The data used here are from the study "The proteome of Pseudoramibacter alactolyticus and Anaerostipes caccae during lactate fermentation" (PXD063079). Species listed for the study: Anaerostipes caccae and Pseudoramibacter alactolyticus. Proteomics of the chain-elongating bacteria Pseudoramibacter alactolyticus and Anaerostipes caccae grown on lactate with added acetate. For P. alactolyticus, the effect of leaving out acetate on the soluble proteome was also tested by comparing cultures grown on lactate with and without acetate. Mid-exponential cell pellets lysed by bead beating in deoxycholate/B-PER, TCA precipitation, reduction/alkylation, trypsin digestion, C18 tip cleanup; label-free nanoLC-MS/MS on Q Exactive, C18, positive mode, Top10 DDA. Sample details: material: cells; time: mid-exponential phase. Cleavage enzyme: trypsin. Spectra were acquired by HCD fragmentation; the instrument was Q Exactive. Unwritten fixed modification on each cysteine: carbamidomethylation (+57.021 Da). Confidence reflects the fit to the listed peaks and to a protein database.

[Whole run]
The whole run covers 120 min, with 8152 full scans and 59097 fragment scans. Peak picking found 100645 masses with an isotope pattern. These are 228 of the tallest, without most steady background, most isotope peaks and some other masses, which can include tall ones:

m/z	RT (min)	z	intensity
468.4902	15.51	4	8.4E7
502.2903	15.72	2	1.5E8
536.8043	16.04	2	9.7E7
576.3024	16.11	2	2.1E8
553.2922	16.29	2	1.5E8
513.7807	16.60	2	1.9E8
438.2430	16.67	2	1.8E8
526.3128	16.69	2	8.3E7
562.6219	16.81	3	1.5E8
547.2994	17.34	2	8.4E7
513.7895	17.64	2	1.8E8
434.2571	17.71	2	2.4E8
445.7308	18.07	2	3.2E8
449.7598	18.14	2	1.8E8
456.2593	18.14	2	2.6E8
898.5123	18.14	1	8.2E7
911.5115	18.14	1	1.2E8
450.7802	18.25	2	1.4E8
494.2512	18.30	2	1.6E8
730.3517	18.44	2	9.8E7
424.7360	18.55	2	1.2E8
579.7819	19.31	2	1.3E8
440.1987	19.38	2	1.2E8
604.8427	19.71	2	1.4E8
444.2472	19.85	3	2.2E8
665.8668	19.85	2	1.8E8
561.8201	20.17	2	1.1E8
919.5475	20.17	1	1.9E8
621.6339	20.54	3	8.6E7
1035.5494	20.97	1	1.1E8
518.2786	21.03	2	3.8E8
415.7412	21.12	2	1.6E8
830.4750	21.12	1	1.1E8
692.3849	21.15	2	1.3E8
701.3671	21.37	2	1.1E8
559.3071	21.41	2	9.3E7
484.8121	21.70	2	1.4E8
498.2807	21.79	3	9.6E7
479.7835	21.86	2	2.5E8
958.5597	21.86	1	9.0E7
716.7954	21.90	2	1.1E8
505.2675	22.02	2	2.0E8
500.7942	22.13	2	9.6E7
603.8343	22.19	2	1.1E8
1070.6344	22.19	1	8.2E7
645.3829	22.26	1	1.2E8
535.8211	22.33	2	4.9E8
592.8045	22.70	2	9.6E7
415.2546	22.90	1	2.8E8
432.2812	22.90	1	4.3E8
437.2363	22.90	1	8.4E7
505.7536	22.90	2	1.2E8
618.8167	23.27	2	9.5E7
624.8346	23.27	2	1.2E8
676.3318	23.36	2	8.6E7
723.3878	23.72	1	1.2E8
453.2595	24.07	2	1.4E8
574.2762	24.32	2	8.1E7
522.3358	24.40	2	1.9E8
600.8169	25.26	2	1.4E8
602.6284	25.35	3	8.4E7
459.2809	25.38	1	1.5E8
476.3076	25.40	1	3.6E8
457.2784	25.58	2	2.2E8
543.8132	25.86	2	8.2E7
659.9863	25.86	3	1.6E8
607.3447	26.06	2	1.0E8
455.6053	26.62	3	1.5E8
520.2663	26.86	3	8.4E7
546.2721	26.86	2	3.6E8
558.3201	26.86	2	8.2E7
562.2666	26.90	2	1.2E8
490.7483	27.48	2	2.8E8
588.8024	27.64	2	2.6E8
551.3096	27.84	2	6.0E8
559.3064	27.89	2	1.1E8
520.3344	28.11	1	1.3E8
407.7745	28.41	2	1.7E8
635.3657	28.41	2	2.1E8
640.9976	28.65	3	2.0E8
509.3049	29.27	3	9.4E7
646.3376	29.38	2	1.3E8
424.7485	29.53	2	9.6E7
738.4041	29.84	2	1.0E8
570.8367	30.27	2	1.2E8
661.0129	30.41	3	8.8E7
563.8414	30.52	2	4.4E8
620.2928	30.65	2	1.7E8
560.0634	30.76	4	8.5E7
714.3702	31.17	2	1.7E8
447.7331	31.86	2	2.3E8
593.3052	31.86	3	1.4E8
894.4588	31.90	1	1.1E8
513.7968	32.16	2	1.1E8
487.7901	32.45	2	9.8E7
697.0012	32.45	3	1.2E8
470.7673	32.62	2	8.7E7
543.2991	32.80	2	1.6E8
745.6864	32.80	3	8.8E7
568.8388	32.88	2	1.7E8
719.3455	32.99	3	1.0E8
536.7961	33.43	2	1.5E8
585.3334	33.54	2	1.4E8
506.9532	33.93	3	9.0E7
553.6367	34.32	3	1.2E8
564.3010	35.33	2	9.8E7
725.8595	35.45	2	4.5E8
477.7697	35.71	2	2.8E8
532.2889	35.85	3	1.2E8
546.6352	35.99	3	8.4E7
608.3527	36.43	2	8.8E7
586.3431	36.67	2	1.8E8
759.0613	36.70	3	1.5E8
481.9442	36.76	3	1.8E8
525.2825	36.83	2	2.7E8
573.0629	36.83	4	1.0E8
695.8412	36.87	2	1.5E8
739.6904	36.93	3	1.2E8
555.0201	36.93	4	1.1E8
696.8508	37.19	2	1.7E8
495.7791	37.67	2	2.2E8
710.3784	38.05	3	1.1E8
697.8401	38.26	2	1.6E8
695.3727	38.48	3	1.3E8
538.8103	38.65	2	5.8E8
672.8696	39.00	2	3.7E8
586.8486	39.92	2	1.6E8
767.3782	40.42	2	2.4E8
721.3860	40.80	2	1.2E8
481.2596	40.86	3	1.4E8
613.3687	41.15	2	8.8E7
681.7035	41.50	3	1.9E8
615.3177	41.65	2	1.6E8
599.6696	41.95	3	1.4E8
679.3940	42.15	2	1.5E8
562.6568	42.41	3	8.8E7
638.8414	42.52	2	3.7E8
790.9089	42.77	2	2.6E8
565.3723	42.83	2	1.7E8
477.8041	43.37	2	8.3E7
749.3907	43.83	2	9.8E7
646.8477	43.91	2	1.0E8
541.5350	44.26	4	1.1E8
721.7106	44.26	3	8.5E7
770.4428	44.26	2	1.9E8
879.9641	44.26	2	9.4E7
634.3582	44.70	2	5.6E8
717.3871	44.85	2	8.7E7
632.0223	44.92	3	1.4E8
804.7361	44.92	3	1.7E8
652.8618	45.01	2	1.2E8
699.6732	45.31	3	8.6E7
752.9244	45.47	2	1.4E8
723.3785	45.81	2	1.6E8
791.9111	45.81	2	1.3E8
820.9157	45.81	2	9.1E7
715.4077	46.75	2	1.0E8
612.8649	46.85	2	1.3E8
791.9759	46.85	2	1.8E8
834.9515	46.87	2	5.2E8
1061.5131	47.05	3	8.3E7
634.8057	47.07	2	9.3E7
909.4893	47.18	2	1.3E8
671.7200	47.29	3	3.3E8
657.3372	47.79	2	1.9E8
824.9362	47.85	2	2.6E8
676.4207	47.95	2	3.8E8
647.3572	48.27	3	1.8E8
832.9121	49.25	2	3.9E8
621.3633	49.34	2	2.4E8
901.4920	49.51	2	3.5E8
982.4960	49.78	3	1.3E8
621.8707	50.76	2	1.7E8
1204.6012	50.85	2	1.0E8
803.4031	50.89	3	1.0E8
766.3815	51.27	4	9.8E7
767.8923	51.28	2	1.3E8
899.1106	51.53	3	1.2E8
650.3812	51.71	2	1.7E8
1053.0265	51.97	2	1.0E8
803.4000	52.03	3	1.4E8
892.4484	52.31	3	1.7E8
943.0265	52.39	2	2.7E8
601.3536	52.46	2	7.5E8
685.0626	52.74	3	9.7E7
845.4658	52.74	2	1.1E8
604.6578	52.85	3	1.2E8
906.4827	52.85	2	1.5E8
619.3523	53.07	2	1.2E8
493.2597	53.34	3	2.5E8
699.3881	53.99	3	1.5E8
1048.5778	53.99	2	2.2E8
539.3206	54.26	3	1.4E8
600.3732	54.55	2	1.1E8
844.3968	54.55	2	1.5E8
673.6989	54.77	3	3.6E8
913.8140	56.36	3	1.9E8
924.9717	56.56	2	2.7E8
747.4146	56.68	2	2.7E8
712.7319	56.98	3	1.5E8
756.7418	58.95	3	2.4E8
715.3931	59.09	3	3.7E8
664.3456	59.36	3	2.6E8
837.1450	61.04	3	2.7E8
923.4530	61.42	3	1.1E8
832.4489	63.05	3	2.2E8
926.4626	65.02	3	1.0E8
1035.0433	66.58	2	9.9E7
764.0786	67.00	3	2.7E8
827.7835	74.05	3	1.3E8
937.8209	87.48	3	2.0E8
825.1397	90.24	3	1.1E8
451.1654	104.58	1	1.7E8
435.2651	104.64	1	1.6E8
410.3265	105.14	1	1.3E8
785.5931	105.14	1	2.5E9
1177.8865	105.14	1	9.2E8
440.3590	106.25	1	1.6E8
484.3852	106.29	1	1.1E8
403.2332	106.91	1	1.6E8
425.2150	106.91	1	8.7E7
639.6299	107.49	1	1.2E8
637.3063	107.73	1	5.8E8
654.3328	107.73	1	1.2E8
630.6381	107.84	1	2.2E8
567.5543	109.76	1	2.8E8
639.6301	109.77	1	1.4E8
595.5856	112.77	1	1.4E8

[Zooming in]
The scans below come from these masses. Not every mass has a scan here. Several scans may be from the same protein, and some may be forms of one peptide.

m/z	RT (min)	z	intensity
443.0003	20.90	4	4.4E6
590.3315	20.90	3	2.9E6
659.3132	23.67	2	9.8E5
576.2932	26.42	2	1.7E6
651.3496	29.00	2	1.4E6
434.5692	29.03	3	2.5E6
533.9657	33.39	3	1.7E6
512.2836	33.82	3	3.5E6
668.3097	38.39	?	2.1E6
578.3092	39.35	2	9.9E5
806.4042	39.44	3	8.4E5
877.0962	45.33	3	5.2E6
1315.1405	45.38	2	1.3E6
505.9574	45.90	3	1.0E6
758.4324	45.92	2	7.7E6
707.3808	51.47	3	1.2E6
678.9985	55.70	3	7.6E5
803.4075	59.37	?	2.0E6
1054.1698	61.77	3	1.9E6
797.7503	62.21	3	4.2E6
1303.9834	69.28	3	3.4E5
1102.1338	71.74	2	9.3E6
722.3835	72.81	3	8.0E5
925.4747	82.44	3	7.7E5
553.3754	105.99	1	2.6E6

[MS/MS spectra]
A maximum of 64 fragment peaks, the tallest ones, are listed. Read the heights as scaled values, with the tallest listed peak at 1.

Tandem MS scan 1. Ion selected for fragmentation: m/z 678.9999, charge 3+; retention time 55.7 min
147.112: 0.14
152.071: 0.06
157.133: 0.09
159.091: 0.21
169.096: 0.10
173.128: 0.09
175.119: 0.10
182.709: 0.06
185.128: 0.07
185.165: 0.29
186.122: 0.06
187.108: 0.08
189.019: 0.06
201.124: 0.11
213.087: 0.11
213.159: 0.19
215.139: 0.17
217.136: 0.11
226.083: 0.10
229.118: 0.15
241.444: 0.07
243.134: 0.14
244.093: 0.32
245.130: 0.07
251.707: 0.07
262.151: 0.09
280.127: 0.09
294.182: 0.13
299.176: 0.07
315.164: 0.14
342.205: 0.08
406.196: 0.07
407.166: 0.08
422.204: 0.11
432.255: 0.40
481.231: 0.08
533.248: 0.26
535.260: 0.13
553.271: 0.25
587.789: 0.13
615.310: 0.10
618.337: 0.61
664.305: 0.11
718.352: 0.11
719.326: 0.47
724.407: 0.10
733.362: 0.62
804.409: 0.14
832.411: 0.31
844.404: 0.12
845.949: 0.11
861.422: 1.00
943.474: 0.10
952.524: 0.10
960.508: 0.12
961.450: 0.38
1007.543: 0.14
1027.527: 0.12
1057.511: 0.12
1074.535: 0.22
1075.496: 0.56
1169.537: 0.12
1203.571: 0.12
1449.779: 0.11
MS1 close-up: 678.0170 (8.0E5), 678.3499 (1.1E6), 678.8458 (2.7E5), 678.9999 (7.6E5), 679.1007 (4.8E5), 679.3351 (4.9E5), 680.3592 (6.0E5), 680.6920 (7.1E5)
Potential peptides:
#1 GRFGDWLENVQDWGISR (very high, 99%)
From: Isoleucine--tRNA ligase (ileS, B0MI19, Anaerostipes caccae)
Ion assignments: 159.091 -> Imm-W, 173.128 -> internal IS-CO, 175.119 -> y1, 201.124 -> internal IS, 215.139 -> internal LE-CO, 226.083 -> internal EN-H2O, 243.134 -> internal LE, 244.093 -> internal EN, 262.151 -> y2, 432.255 -> y4, 481.231 -> b8++, 533.248 -> b5, 587.789 -> b10++, 618.337 -> y5, 719.326 -> b6, 733.362 -> y6, 832.411 -> b7, 844.404 -> y7-NH3, 861.422 -> y7, 943.474 -> y8-NH3, 961.450 -> b8, 1057.511 -> y9-NH3, 1074.535 -> y9, 1075.496 -> b9, 1203.571 -> y10

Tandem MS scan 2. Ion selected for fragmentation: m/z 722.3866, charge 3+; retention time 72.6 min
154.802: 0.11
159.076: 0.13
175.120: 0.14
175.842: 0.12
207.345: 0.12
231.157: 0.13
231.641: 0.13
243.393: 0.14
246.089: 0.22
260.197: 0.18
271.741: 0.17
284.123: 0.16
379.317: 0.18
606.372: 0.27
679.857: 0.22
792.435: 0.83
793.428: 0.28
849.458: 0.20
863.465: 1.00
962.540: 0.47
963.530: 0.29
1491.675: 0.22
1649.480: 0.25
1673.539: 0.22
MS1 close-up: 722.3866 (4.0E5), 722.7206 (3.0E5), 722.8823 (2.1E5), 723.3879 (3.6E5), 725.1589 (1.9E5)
Potential peptides:
#1 STVMNDVLATGIVAGEAAGFIK via the M+1 peak (low, 60%)
From: Isoleucine--tRNA ligase (ileS, B0MI19, Anaerostipes caccae), if the peptide is right
Ion assignments: 260.197 -> y2, 606.372 -> y6, 792.435 -> y8, 863.465 -> y9, 962.540 -> y10

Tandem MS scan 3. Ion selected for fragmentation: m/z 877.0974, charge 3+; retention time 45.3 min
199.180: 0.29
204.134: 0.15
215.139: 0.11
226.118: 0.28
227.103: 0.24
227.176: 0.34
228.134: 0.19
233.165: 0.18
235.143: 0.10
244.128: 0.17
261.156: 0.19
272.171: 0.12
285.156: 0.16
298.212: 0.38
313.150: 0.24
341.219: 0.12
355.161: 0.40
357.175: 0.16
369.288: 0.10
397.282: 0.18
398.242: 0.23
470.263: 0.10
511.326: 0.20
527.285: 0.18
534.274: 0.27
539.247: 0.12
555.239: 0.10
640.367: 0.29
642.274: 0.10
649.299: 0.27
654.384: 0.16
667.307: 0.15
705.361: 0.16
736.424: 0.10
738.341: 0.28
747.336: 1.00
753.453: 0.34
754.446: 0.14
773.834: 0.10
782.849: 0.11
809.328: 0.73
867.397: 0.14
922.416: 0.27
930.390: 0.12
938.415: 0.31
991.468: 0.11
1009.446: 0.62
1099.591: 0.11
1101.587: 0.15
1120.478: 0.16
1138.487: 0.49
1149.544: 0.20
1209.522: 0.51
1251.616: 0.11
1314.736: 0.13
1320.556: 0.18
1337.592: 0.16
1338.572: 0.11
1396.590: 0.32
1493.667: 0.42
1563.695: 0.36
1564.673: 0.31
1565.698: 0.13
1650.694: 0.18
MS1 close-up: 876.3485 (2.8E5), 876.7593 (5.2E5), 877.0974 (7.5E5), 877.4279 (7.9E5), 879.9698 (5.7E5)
Potential peptides:
#1 IIAVNLEPQSPEQAESLCDCLNK via the M+1 peak (very high, 98%)
From: Uncharacterized protein (ANACAC_01980, B0MEI5, Anaerostipes caccae)
Ion assignments: 199.180 -> a2, 226.118 -> internal PQ, 227.103 -> internal EP, 227.176 -> b2, 228.134 -> internal NL, 244.128 -> y2-NH3, 261.156 -> y2, 285.156 -> internal AVN, 298.212 -> b3, 313.150 -> internal PQS, 355.161 -> internal EPQ, 357.175 -> internal NLE, 369.288 -> a4, 397.282 -> b4, 398.242 -> internal IAVN, 511.326 -> b5, 534.274 -> y4, 539.247 -> internal PQSPE, 555.239 -> internal PEQAE, 642.274 -> internal PEQAES, 649.299 -> y5, 667.307 -> internal PQSPEQ, 736.424 -> b7-NH3, 753.453 -> b7, 773.834 -> y13-NH3++, 809.328 -> y6, 922.416 -> y7, 938.415 -> y16++, 1009.446 -> y8, 1120.478 -> y9-H2O, 1138.487 -> y9, 1209.522 -> y10, 1320.556 -> y11-NH3, 1337.592 -> y11

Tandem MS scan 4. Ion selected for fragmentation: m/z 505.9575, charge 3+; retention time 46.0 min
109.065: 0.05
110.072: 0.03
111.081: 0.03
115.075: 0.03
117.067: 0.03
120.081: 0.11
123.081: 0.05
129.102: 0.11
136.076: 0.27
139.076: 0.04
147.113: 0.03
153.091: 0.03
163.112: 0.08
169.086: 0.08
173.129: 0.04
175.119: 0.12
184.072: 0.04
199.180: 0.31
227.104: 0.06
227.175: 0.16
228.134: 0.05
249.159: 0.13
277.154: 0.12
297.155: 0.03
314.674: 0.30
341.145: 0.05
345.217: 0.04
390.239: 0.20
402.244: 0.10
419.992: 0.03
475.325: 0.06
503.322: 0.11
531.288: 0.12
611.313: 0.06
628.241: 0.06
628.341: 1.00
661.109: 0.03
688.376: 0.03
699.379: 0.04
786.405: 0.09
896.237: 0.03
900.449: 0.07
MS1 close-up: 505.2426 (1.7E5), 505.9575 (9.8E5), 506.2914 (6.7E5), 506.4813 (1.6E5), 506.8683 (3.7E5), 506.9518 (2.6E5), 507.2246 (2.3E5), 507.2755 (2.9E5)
Potential peptides:
#1 LLYILNSAPENLR (very high, 99%)
From: Uncharacterized protein (ANACAC_01980, B0MEI5, Anaerostipes caccae)
Ion assignments: 136.076 -> Imm-Y, 175.119 -> y1, 199.180 -> a2, 227.104 -> internal PE, 227.175 -> b2, 228.134 -> internal LN, 249.159 -> internal LY-CO, 277.154 -> internal LY, 314.674 -> y5++, 341.145 -> internal PEN, 390.239 -> b3, 402.244 -> y3, 475.325 -> a4, 503.322 -> b4, 531.288 -> y4, 611.313 -> y5-NH3, 628.341 -> y5, 699.379 -> y6, 786.405 -> y7, 900.449 -> y8

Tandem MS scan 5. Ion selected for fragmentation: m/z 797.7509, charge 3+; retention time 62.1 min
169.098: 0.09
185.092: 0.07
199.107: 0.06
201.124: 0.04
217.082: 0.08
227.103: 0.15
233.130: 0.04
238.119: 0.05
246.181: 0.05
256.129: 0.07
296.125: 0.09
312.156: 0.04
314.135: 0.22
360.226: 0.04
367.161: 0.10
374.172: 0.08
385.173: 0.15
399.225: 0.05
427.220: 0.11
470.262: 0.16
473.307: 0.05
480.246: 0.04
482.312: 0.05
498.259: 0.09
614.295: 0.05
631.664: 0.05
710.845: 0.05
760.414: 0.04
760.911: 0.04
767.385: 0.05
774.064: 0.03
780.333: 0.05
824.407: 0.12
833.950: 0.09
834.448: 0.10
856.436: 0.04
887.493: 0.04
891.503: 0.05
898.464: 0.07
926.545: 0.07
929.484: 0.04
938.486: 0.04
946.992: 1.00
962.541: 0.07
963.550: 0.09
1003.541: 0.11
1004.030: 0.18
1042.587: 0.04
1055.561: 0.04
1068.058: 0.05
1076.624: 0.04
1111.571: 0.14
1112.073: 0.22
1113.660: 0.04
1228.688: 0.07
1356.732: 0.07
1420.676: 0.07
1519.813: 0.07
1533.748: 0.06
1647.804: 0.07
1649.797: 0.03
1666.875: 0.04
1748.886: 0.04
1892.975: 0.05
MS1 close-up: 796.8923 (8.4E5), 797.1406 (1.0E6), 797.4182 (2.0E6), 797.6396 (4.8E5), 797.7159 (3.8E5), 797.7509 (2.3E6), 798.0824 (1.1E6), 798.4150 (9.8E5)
Potential peptides:
#1 APSELPEFYQDIIREELNVK via the M+1 peak (very high, 99%)
From: Isoleucine--tRNA ligase (ileS, B0MI19, Anaerostipes caccae)
Ion assignments: 169.098 -> b2, 185.092 -> internal PS, 199.107 -> internal PE-CO, 217.082 -> internal SE, 227.103 -> internal PE, 238.119 -> b3-H2O, 246.181 -> y2, 256.129 -> b3, 296.125 -> internal PSE-H2O, 314.135 -> internal PSE, 360.226 -> y3, 367.161 -> b4-H2O, 374.172 -> internal PEF, 385.173 -> b4, 427.220 -> internal PSEL, 470.262 -> a5, 473.307 -> y4, 480.246 -> b5-H2O, 498.259 -> b5, 760.414 -> y12++, 760.911 -> y12++ M+1, 833.950 -> y13++, 834.448 -> y13++ M+1, 887.493 -> y7, 898.464 -> y14++, 938.486 -> y15-NH3++, 946.992 -> y15++, 1003.541 -> y16++, 1068.058 -> y17++, 1111.571 -> y18++, 1112.073 -> y18++ M+1, 1113.660 -> y9, 1228.688 -> y10, 1356.732 -> y11, 1519.813 -> y12, 1666.875 -> y13, 1892.975 -> y15

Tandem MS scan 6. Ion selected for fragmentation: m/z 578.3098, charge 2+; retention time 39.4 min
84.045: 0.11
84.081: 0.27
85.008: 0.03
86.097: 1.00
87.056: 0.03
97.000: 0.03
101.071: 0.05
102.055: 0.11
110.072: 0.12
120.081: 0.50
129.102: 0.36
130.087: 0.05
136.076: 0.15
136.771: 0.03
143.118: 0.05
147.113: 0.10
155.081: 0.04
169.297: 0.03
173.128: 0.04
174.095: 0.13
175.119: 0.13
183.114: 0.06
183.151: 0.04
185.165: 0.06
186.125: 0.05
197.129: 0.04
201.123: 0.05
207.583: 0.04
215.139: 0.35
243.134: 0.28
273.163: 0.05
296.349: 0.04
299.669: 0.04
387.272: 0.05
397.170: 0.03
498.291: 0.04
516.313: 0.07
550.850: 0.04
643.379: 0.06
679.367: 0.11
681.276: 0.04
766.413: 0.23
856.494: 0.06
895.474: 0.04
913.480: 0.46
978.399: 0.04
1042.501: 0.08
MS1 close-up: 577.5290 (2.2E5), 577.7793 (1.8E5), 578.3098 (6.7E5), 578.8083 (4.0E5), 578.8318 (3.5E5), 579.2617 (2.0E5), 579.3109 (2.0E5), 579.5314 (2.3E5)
Potential peptides:
#1 LEFSYEVIR (very high, 99%)
From: Acyl-CoA thioester hydrolase, YbgC/YbaW family (ANACAC_01293, B0MCK2, Anaerostipes caccae)
Ion assignments: 84.045 -> Imm-E-H2O, 86.097 -> Imm-L/I, 102.055 -> Imm-E, 120.081 -> Imm-F, 136.076 -> Imm-Y, 175.119 -> y1, 215.139 -> a2, 243.134 -> b2, 387.272 -> y3, 516.313 -> y4, 679.367 -> y5, 766.413 -> y6, 895.474 -> y7-H2O, 913.480 -> y7

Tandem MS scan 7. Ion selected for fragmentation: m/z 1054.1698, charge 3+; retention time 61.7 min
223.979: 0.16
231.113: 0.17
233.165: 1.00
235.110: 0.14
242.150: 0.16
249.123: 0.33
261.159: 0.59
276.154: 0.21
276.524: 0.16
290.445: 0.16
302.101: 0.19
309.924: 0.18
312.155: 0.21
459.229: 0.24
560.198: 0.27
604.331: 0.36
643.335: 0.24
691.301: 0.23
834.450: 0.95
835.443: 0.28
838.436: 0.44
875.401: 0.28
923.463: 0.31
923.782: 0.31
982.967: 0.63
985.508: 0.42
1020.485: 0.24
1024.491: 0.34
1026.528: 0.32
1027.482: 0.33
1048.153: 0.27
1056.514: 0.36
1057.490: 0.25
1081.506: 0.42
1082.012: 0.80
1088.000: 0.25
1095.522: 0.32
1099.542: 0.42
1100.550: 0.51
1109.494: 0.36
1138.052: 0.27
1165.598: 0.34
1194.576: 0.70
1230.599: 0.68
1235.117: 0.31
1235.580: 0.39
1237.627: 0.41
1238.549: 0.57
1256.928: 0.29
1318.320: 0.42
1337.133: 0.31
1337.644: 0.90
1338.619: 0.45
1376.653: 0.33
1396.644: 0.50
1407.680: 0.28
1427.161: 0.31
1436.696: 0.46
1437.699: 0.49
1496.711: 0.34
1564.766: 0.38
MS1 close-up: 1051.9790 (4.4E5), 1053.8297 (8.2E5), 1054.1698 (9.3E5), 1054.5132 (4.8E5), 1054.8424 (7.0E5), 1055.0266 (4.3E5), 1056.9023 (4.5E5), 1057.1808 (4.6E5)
Potential peptides:
#1 EFDEGIKDLFPDVSAVCHNFSFSQIEK via the M+2 peak (high, 90%)
From: Uncharacterized protein (ANACAC_01980, B0MEI5, Anaerostipes caccae)
Ion assignments: 249.123 -> a2, 276.154 -> y2, 302.101 -> internal DEG, 312.155 -> internal PDV, 459.229 -> internal FPDV, 560.198 -> b5-H2O, 604.331 -> y5, 691.301 -> b6, 838.436 -> y7, 982.967 -> y17++, 985.508 -> y8, 1056.514 -> y18++, 1099.542 -> y9, 1100.550 -> y9 M+1, 1194.576 -> b10, 1376.653 -> b24-H2O++, 1396.644 -> y11

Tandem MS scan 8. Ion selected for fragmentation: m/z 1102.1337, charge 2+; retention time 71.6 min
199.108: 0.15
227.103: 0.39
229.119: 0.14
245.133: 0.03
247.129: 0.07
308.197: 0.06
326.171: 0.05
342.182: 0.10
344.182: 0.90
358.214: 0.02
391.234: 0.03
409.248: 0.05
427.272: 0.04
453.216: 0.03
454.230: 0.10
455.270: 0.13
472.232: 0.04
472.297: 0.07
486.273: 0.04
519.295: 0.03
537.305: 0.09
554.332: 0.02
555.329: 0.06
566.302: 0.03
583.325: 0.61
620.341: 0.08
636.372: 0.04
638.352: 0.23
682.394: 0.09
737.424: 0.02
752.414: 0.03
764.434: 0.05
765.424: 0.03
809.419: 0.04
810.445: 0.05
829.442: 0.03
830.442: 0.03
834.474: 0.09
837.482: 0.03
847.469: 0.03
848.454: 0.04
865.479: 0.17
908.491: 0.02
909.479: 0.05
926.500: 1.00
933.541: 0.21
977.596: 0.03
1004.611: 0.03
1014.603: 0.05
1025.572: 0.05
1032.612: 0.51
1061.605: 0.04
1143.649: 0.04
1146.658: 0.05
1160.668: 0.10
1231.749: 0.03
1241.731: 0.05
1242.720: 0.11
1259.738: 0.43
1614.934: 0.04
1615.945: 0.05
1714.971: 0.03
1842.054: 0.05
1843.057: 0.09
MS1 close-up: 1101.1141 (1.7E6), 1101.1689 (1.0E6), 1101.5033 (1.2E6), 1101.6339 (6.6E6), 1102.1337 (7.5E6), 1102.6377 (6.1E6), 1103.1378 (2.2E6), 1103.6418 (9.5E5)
Potential peptides: no confident match

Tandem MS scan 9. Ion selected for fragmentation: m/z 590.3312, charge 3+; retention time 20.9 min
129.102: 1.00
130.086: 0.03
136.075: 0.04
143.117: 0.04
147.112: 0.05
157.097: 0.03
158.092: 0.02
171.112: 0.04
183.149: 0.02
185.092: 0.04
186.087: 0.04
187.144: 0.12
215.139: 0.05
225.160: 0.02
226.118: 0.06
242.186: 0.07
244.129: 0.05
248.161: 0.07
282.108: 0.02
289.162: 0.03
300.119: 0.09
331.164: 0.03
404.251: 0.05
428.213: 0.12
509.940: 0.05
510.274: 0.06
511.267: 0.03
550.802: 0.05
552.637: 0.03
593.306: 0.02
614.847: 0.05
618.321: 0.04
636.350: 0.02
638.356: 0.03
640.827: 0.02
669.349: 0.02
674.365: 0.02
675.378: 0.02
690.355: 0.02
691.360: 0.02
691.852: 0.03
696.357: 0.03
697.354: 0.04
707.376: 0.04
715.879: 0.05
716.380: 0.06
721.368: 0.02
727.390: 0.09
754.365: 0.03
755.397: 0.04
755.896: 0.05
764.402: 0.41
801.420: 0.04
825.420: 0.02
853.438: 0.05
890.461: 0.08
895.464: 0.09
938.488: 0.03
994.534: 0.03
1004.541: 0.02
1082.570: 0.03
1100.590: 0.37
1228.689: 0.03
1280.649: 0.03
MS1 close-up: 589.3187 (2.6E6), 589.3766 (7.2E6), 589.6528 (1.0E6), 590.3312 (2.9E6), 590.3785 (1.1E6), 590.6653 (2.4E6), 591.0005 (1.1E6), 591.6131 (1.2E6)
Potential peptides:
#1 IKPSDKPIYHWGVTK (very high, 99%)
From: Uncharacterized protein (ANACAC_01980, B0MEI5, Anaerostipes caccae)
Ion assignments: 129.102 -> y1-H2O, 130.086 -> y1-NH3, 136.075 -> Imm-Y, 147.112 -> y1, 225.160 -> b2-NH3, 242.186 -> b2, 248.161 -> y2, 282.108 -> internal PSD-H2O, 300.119 -> internal PSD, 331.164 -> internal SDK, 404.251 -> y4, 428.213 -> internal KPSD, 509.940 -> y13+++, 510.274 -> y13+++ M+1, 511.267 -> internal PIYH, 550.802 -> y9++, 552.637 -> y14+++, 614.847 -> y10++, 638.356 -> internal PSDKPI, 674.365 -> b11-H2O++, 715.879 -> y12++, 716.380 -> y12++ M+1, 727.390 -> y6, 754.365 -> internal PIYHWG, 755.397 -> y13-H2O++, 755.896 -> y13-NH3++, 764.402 -> y13++, 890.461 -> y7, 1082.570 -> y9-H2O, 1100.590 -> y9, 1228.689 -> y10

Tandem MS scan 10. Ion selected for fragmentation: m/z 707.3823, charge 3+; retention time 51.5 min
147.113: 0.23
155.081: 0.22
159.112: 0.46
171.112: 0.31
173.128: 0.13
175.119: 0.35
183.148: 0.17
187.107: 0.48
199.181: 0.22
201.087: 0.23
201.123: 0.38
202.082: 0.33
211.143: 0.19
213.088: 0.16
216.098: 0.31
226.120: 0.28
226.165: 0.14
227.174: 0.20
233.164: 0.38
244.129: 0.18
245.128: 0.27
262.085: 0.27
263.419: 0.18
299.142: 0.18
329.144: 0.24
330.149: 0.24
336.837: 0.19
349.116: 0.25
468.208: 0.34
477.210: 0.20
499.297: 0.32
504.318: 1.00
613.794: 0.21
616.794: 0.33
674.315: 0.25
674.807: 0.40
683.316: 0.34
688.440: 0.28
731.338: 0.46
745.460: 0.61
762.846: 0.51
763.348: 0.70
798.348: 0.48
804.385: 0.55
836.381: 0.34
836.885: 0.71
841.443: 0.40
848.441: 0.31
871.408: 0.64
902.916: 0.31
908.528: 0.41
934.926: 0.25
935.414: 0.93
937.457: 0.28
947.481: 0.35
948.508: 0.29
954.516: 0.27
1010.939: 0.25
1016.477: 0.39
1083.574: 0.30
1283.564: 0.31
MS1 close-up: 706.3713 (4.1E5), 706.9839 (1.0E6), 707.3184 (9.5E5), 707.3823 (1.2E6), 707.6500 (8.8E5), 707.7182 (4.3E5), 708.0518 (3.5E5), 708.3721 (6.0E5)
Potential peptides:
#1 LGLDGKEQIEEYGLAPFIK (very high, 99%)
From: Isoleucine--tRNA ligase (ileS, B0MI19, Anaerostipes caccae)
Ion assignments: 147.113 -> y1, 171.112 -> b2, 504.318 -> y4, 688.440 -> y6, 745.460 -> y7, 841.443 -> b8, 848.441 -> b16-H2O++, 908.528 -> y8, 954.516 -> b9, 1083.574 -> b10

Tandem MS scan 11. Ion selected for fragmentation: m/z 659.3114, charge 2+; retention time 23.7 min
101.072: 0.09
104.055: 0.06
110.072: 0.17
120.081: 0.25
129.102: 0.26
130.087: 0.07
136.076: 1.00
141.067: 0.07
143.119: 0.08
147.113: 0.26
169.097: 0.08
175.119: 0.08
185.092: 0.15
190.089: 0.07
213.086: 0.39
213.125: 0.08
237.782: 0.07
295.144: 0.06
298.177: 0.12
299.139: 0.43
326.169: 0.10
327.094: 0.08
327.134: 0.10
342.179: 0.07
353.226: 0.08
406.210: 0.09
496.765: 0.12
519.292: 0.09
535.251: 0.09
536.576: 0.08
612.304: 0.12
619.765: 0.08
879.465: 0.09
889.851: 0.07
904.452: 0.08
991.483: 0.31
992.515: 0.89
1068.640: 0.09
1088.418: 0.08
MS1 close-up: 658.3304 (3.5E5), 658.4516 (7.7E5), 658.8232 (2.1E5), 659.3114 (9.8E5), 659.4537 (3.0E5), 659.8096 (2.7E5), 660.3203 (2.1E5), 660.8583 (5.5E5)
Potential peptides:
#1 YYSGAGALECVK (high, 90%)
From: Stage 0 sporulation protein A homolog (ANACAC_00653, B0MAS7, Anaerostipes caccae)
Ion assignments: 129.102 -> y1-H2O, 130.087 -> y1-NH3, 136.076 -> Imm-Y, 147.113 -> y1, 299.139 -> a2, 327.134 -> b2, 406.210 -> y3, 535.251 -> y4, 904.452 -> y9, 991.483 -> y10

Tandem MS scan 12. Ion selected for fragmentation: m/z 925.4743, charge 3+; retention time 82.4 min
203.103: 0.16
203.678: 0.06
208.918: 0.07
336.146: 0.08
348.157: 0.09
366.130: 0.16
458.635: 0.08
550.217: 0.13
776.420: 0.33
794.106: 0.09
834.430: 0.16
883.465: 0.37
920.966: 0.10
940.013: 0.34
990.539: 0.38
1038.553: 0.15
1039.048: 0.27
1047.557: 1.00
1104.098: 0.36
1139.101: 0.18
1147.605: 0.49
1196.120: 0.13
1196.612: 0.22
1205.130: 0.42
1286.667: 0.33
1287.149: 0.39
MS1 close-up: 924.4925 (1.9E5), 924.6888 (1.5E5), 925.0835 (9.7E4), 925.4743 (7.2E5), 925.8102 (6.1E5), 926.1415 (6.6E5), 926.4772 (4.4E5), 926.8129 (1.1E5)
Potential peptides:
#1 TTYDSINTIVDEIFASYLSRPNVR (high, 90%)
From: Peptidoglycan binding domain protein (ANACAC_00050, B0M923, Anaerostipes caccae)
Ion assignments: 203.103 -> b2, 348.157 -> b3-H2O, 366.130 -> internal YDS, 550.217 -> b5-H2O, 776.420 -> y13++, 883.465 -> y15++, 940.013 -> y16++, 990.539 -> y17++, 1038.553 -> y18-H2O++, 1039.048 -> y18-NH3++, 1047.557 -> y18++, 1104.098 -> y19++, 1139.101 -> y20-NH3++, 1147.605 -> y20++, 1196.120 -> y21-H2O++, 1196.612 -> y21-NH3++, 1205.130 -> y21++, 1286.667 -> y22++

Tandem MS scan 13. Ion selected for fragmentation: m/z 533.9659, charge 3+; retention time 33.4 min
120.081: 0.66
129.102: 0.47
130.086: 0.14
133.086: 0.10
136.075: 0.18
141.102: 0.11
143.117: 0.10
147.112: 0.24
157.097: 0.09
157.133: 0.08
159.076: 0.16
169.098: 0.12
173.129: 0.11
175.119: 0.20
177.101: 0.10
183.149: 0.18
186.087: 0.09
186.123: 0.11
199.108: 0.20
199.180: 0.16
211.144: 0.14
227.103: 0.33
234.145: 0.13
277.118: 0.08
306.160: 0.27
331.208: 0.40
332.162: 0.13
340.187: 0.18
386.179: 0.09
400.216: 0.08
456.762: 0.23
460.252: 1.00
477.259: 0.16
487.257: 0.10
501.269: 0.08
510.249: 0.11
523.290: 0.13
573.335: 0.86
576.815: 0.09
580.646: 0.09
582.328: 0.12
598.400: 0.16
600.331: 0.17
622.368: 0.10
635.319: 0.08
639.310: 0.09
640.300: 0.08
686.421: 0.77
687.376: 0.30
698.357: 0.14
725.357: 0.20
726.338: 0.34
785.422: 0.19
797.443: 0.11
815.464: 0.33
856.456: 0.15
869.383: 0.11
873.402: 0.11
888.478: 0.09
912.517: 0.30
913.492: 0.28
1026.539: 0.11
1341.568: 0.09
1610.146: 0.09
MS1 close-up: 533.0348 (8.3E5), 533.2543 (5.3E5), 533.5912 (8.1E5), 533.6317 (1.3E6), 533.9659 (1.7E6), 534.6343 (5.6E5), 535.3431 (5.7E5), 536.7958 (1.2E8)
Potential peptides:
#1 VGKDSISPELIEGVR via the M+1 peak (very high, 99%)
From: RNA-binding protein, YhbY family (ANACAC_01219, B0MCC8, Anaerostipes caccae)
Ion assignments: 129.102 -> a2, 157.097 -> b2, 175.119 -> y1, 186.123 -> internal GK, 199.108 -> internal PE-CO, 227.103 -> internal PE, 331.208 -> y3, 340.187 -> internal PEL, 400.216 -> b4, 456.762 -> y8++, 460.252 -> y4, 487.257 -> b5, 573.335 -> y5, 582.328 -> b6-H2O, 600.331 -> b6, 686.421 -> y6, 687.376 -> b7, 797.443 -> y7-H2O, 815.464 -> y7, 912.517 -> y8, 1026.539 -> b10

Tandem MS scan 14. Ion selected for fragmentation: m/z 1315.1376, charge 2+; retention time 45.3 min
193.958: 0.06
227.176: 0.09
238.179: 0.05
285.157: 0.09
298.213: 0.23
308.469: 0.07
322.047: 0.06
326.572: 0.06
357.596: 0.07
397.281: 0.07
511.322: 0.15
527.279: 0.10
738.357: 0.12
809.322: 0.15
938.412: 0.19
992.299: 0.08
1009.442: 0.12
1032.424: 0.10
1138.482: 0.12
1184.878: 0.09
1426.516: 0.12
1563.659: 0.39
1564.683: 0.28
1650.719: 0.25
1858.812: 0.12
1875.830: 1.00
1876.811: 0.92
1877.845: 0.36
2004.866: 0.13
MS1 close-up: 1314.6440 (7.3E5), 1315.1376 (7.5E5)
Potential peptides:
#1 IIAVNLEPQSPEQAESLCDCLNK via the M+1 peak (very high, 99%)
From: Uncharacterized protein (ANACAC_01980, B0MEI5, Anaerostipes caccae)
Ion assignments: 227.176 -> b2, 285.157 -> internal AVN, 298.213 -> b3, 397.281 -> b4, 511.322 -> b5, 809.322 -> y6, 938.412 -> y16++, 1009.442 -> y8, 1138.482 -> y9, 1563.659 -> y13, 1650.719 -> y14, 1858.812 -> y16-NH3, 1875.830 -> y16, 2004.866 -> y17

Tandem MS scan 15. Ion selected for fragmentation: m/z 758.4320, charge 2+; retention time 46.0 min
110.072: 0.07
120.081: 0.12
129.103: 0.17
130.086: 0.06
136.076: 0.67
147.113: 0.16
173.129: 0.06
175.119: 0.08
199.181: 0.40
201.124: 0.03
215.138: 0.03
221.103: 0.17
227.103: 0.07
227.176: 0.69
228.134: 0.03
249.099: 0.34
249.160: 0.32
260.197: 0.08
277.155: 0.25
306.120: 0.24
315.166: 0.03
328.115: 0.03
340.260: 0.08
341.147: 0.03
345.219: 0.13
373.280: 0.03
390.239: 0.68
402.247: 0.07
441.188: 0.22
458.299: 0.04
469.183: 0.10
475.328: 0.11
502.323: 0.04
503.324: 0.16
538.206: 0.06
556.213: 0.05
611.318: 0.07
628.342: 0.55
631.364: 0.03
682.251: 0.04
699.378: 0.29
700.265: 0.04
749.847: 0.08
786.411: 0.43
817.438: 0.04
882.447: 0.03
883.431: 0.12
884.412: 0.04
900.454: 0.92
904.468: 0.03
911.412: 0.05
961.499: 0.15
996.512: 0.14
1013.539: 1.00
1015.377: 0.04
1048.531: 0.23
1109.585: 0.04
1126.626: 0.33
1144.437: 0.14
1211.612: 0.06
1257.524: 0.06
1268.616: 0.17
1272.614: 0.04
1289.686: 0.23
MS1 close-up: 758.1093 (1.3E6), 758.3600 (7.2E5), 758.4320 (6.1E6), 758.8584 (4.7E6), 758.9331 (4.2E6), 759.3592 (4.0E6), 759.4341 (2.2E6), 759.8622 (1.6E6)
Same neutral mass as scan 4, at another charge and at about the same time. The peaks in common include that scan's b3, b4, y1, y3, y5, y6, y7 and y8.
Potential peptides:
#1 LLYILNSAPENLR (very high, 99%)
From: Uncharacterized protein (ANACAC_01980, B0MEI5, Anaerostipes caccae)
Ion assignments: 136.076 -> Imm-Y, 175.119 -> y1, 199.181 -> a2, 227.103 -> internal PE, 227.176 -> b2, 228.134 -> internal LN, 249.160 -> internal LY-CO, 277.155 -> internal LY, 315.166 -> internal LNS, 341.147 -> internal PEN, 390.239 -> b3, 402.247 -> y3, 475.328 -> a4, 503.324 -> b4, 611.318 -> y5-NH3, 628.342 -> y5, 699.378 -> y6, 786.411 -> y7, 882.447 -> y8-H2O, 883.431 -> y8-NH3, 900.454 -> y8, 996.512 -> y9-NH3, 1013.539 -> y9, 1126.626 -> y10, 1289.686 -> y11

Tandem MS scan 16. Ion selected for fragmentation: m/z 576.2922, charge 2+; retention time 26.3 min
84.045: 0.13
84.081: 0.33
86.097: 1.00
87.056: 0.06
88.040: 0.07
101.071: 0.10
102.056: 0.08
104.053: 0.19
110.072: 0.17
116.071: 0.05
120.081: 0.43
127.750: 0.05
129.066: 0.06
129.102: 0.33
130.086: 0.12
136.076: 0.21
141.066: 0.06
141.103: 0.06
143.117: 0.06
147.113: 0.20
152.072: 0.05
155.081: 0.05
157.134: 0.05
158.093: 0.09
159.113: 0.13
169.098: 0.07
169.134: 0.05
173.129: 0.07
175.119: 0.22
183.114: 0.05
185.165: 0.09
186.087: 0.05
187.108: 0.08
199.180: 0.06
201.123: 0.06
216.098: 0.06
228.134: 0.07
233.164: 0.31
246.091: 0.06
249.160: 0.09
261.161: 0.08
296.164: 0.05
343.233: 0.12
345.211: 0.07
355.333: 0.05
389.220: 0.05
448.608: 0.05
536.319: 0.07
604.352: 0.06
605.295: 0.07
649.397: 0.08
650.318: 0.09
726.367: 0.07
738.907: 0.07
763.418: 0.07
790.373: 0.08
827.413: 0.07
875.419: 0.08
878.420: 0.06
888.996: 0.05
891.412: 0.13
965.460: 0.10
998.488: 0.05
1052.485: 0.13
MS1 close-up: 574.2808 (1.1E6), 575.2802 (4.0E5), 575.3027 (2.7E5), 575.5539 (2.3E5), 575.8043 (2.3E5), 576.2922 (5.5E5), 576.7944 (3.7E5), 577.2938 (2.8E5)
Potential peptides:
#1 VSSDLNFVDR (high, 95%)
From: Isoleucine--tRNA ligase (ileS, B0MI19, Anaerostipes caccae)
Ion assignments: 86.097 -> Imm-L/I, 87.056 -> Imm-N, 88.040 -> Imm-D, 120.081 -> Imm-F, 158.093 -> y1-NH3, 159.113 -> a2, 169.098 -> b2-H2O, 175.119 -> y1, 187.108 -> b2, 389.220 -> y3, 650.318 -> y5, 763.418 -> y6, 878.420 -> y7, 965.460 -> y8, 1052.485 -> y9

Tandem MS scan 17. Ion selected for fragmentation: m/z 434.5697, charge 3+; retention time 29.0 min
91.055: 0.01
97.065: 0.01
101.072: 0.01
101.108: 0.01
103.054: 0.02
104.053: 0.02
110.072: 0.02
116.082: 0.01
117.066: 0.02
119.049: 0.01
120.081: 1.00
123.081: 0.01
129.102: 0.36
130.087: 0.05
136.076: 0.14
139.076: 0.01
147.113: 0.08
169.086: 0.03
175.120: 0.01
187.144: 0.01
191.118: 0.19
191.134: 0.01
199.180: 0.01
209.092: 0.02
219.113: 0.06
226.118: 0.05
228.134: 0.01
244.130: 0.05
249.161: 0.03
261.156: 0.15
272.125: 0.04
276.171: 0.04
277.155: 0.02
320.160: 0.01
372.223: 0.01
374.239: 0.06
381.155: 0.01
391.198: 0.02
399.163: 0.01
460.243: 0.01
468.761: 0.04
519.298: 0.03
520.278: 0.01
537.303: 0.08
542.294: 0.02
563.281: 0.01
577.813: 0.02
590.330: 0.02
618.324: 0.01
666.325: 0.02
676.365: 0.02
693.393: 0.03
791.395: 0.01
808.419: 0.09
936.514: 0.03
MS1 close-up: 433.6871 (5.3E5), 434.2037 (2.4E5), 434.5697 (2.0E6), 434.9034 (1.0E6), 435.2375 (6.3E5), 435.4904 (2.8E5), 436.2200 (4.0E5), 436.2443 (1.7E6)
Potential peptides:
#1 FAFKDGVYINK (very high, 99%)
From: Uncharacterized protein (ANACAC_01980, B0MEI5, Anaerostipes caccae)
Ion assignments: 101.108 -> Imm-K, 120.081 -> Imm-F, 129.102 -> y1-H2O, 130.087 -> y1-NH3, 136.076 -> Imm-Y, 147.113 -> y1, 191.118 -> a2, 219.113 -> b2, 228.134 -> internal IN, 244.130 -> y2-NH3, 249.161 -> internal YI-CO, 261.156 -> y2, 272.125 -> internal DGV, 276.171 -> internal FK, 277.155 -> internal YI, 320.160 -> internal GVY, 374.239 -> y3, 391.198 -> internal FKD, 460.243 -> y8-NH3++, 468.761 -> y8++, 520.278 -> y4-NH3, 537.303 -> y4, 542.294 -> y9++, 577.813 -> y10++, 666.325 -> b6, 676.365 -> y6-NH3, 693.393 -> y6, 791.395 -> y7-NH3, 808.419 -> y7, 936.514 -> y8

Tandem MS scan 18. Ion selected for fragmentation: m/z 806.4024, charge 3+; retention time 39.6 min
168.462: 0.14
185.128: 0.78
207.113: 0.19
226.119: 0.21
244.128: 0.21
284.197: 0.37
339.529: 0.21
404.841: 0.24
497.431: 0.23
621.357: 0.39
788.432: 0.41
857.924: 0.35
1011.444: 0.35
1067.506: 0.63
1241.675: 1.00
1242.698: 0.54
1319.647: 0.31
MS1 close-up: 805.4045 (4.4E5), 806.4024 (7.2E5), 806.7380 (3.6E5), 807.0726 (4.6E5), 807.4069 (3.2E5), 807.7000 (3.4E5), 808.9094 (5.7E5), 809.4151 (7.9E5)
Potential peptides:
#1 IAVLQNCM[Oxidation]DDPKEVAQTLAER (low, 60%)
From: RNA-binding protein, YhbY family (ANACAC_01219, B0MCC8, Anaerostipes caccae), if the peptide is right
Ion assignments: 185.128 -> b2, 284.197 -> b3, 621.357 -> y11++, 788.432 -> y7, 1067.506 -> y18++, 1241.675 -> y11

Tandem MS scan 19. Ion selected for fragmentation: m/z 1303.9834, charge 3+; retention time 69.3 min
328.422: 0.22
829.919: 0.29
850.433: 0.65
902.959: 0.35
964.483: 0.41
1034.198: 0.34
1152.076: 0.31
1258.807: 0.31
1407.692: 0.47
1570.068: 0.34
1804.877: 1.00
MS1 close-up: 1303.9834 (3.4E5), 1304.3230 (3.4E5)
Potential peptides:
#1 VKDEDAYILAWTTTPWTLPSNVALCVNPNETYVK via the M+1 peak (low, 50%)
#2 VKDEDAYILAWTTTPWTLPSN[Deamidated]VALCVNPNETYVK (very low, 10%)
From: Isoleucine--tRNA ligase (ileS, B0MI19, Anaerostipes caccae), if the peptide is right
Ion assignments for the first candidate: 850.433 -> y7, 902.959 -> y16++, 964.483 -> y8, 1407.692 -> y12, 1804.877 -> y16

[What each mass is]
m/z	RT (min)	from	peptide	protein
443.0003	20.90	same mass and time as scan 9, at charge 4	IKPSDKPIYHWGVTK	Uncharacterized protein (B0MEI5)
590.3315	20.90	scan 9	IKPSDKPIYHWGVTK	Uncharacterized protein (B0MEI5)
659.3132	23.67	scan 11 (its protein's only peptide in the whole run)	YYSGAGALECVK	Stage 0 sporulation protein A homolog (B0MAS7) (rests on one peptide)
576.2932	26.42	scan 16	VSSDLNFVDR	ileS
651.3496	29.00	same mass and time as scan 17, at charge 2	FAFKDGVYINK	Uncharacterized protein (B0MEI5)
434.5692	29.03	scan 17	FAFKDGVYINK	Uncharacterized protein (B0MEI5)
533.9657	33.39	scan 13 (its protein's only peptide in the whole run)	VGKDSISPELIEGVR via the M+1 peak	RNA-binding protein, YhbY family (B0MCC8) (rests on one peptide)
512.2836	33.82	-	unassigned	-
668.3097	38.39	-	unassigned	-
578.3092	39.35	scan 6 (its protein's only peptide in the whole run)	LEFSYEVIR	Acyl-CoA thioester hydrolase, YbgC/YbaW family (B0MCK2) (rests on one peptide)
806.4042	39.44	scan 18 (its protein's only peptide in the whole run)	IAVLQNCM[Oxidation]DDPKEVAQTLAER (uncertain)	RNA-binding protein, YhbY family (B0MCC8), if the peptide is right (rests on one peptide)
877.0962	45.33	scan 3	IIAVNLEPQSPEQAESLCDCLNK via the M+1 peak	Uncharacterized protein (B0MEI5)
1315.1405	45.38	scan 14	IIAVNLEPQSPEQAESLCDCLNK via the M+1 peak	Uncharacterized protein (B0MEI5)
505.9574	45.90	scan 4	LLYILNSAPENLR	Uncharacterized protein (B0MEI5)
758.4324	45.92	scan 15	LLYILNSAPENLR	Uncharacterized protein (B0MEI5)
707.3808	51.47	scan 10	LGLDGKEQIEEYGLAPFIK	ileS
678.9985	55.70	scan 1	GRFGDWLENVQDWGISR	ileS
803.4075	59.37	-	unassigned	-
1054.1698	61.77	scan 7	EFDEGIKDLFPDVSAVCHNFSFSQIEK via the M+2 peak	Uncharacterized protein (B0MEI5)
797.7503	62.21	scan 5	APSELPEFYQDIIREELNVK via the M+1 peak	ileS
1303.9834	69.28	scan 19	VKDEDAYILAWTTTPWTLPSNVALCVNPNETYVK via the M+1 peak (only a guess)	ileS, if the peptide is right
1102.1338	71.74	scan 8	unassigned	-
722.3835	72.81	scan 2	STVMNDVLATGIVAGEAAGFIK via the M+1 peak (uncertain)	ileS, if the peptide is right
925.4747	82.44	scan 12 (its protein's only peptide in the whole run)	TTYDSINTIVDEIFASYLSRPNVR	Peptidoglycan binding domain protein (B0M923) (rests on one peptide)
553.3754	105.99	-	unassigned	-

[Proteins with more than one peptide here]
- Scans 1, 5, 10 and 16: 4 peptides of Isoleucine--tRNA ligase (ileS, B0MI19, Anaerostipes caccae). These scans cover residues 5-14, 100-118, 430-446 and 831-850 of its 1038 residues. Scans 2 and 19 may belong here too.
- Scans 3, 4, 7, 9, 14, 15 and 17: 5 peptides of Uncharacterized protein (ANACAC_01980, B0MEI5, Anaerostipes caccae). These scans cover residues 7-17, 22-48, 94-129 and 238-252 of its 267 residues.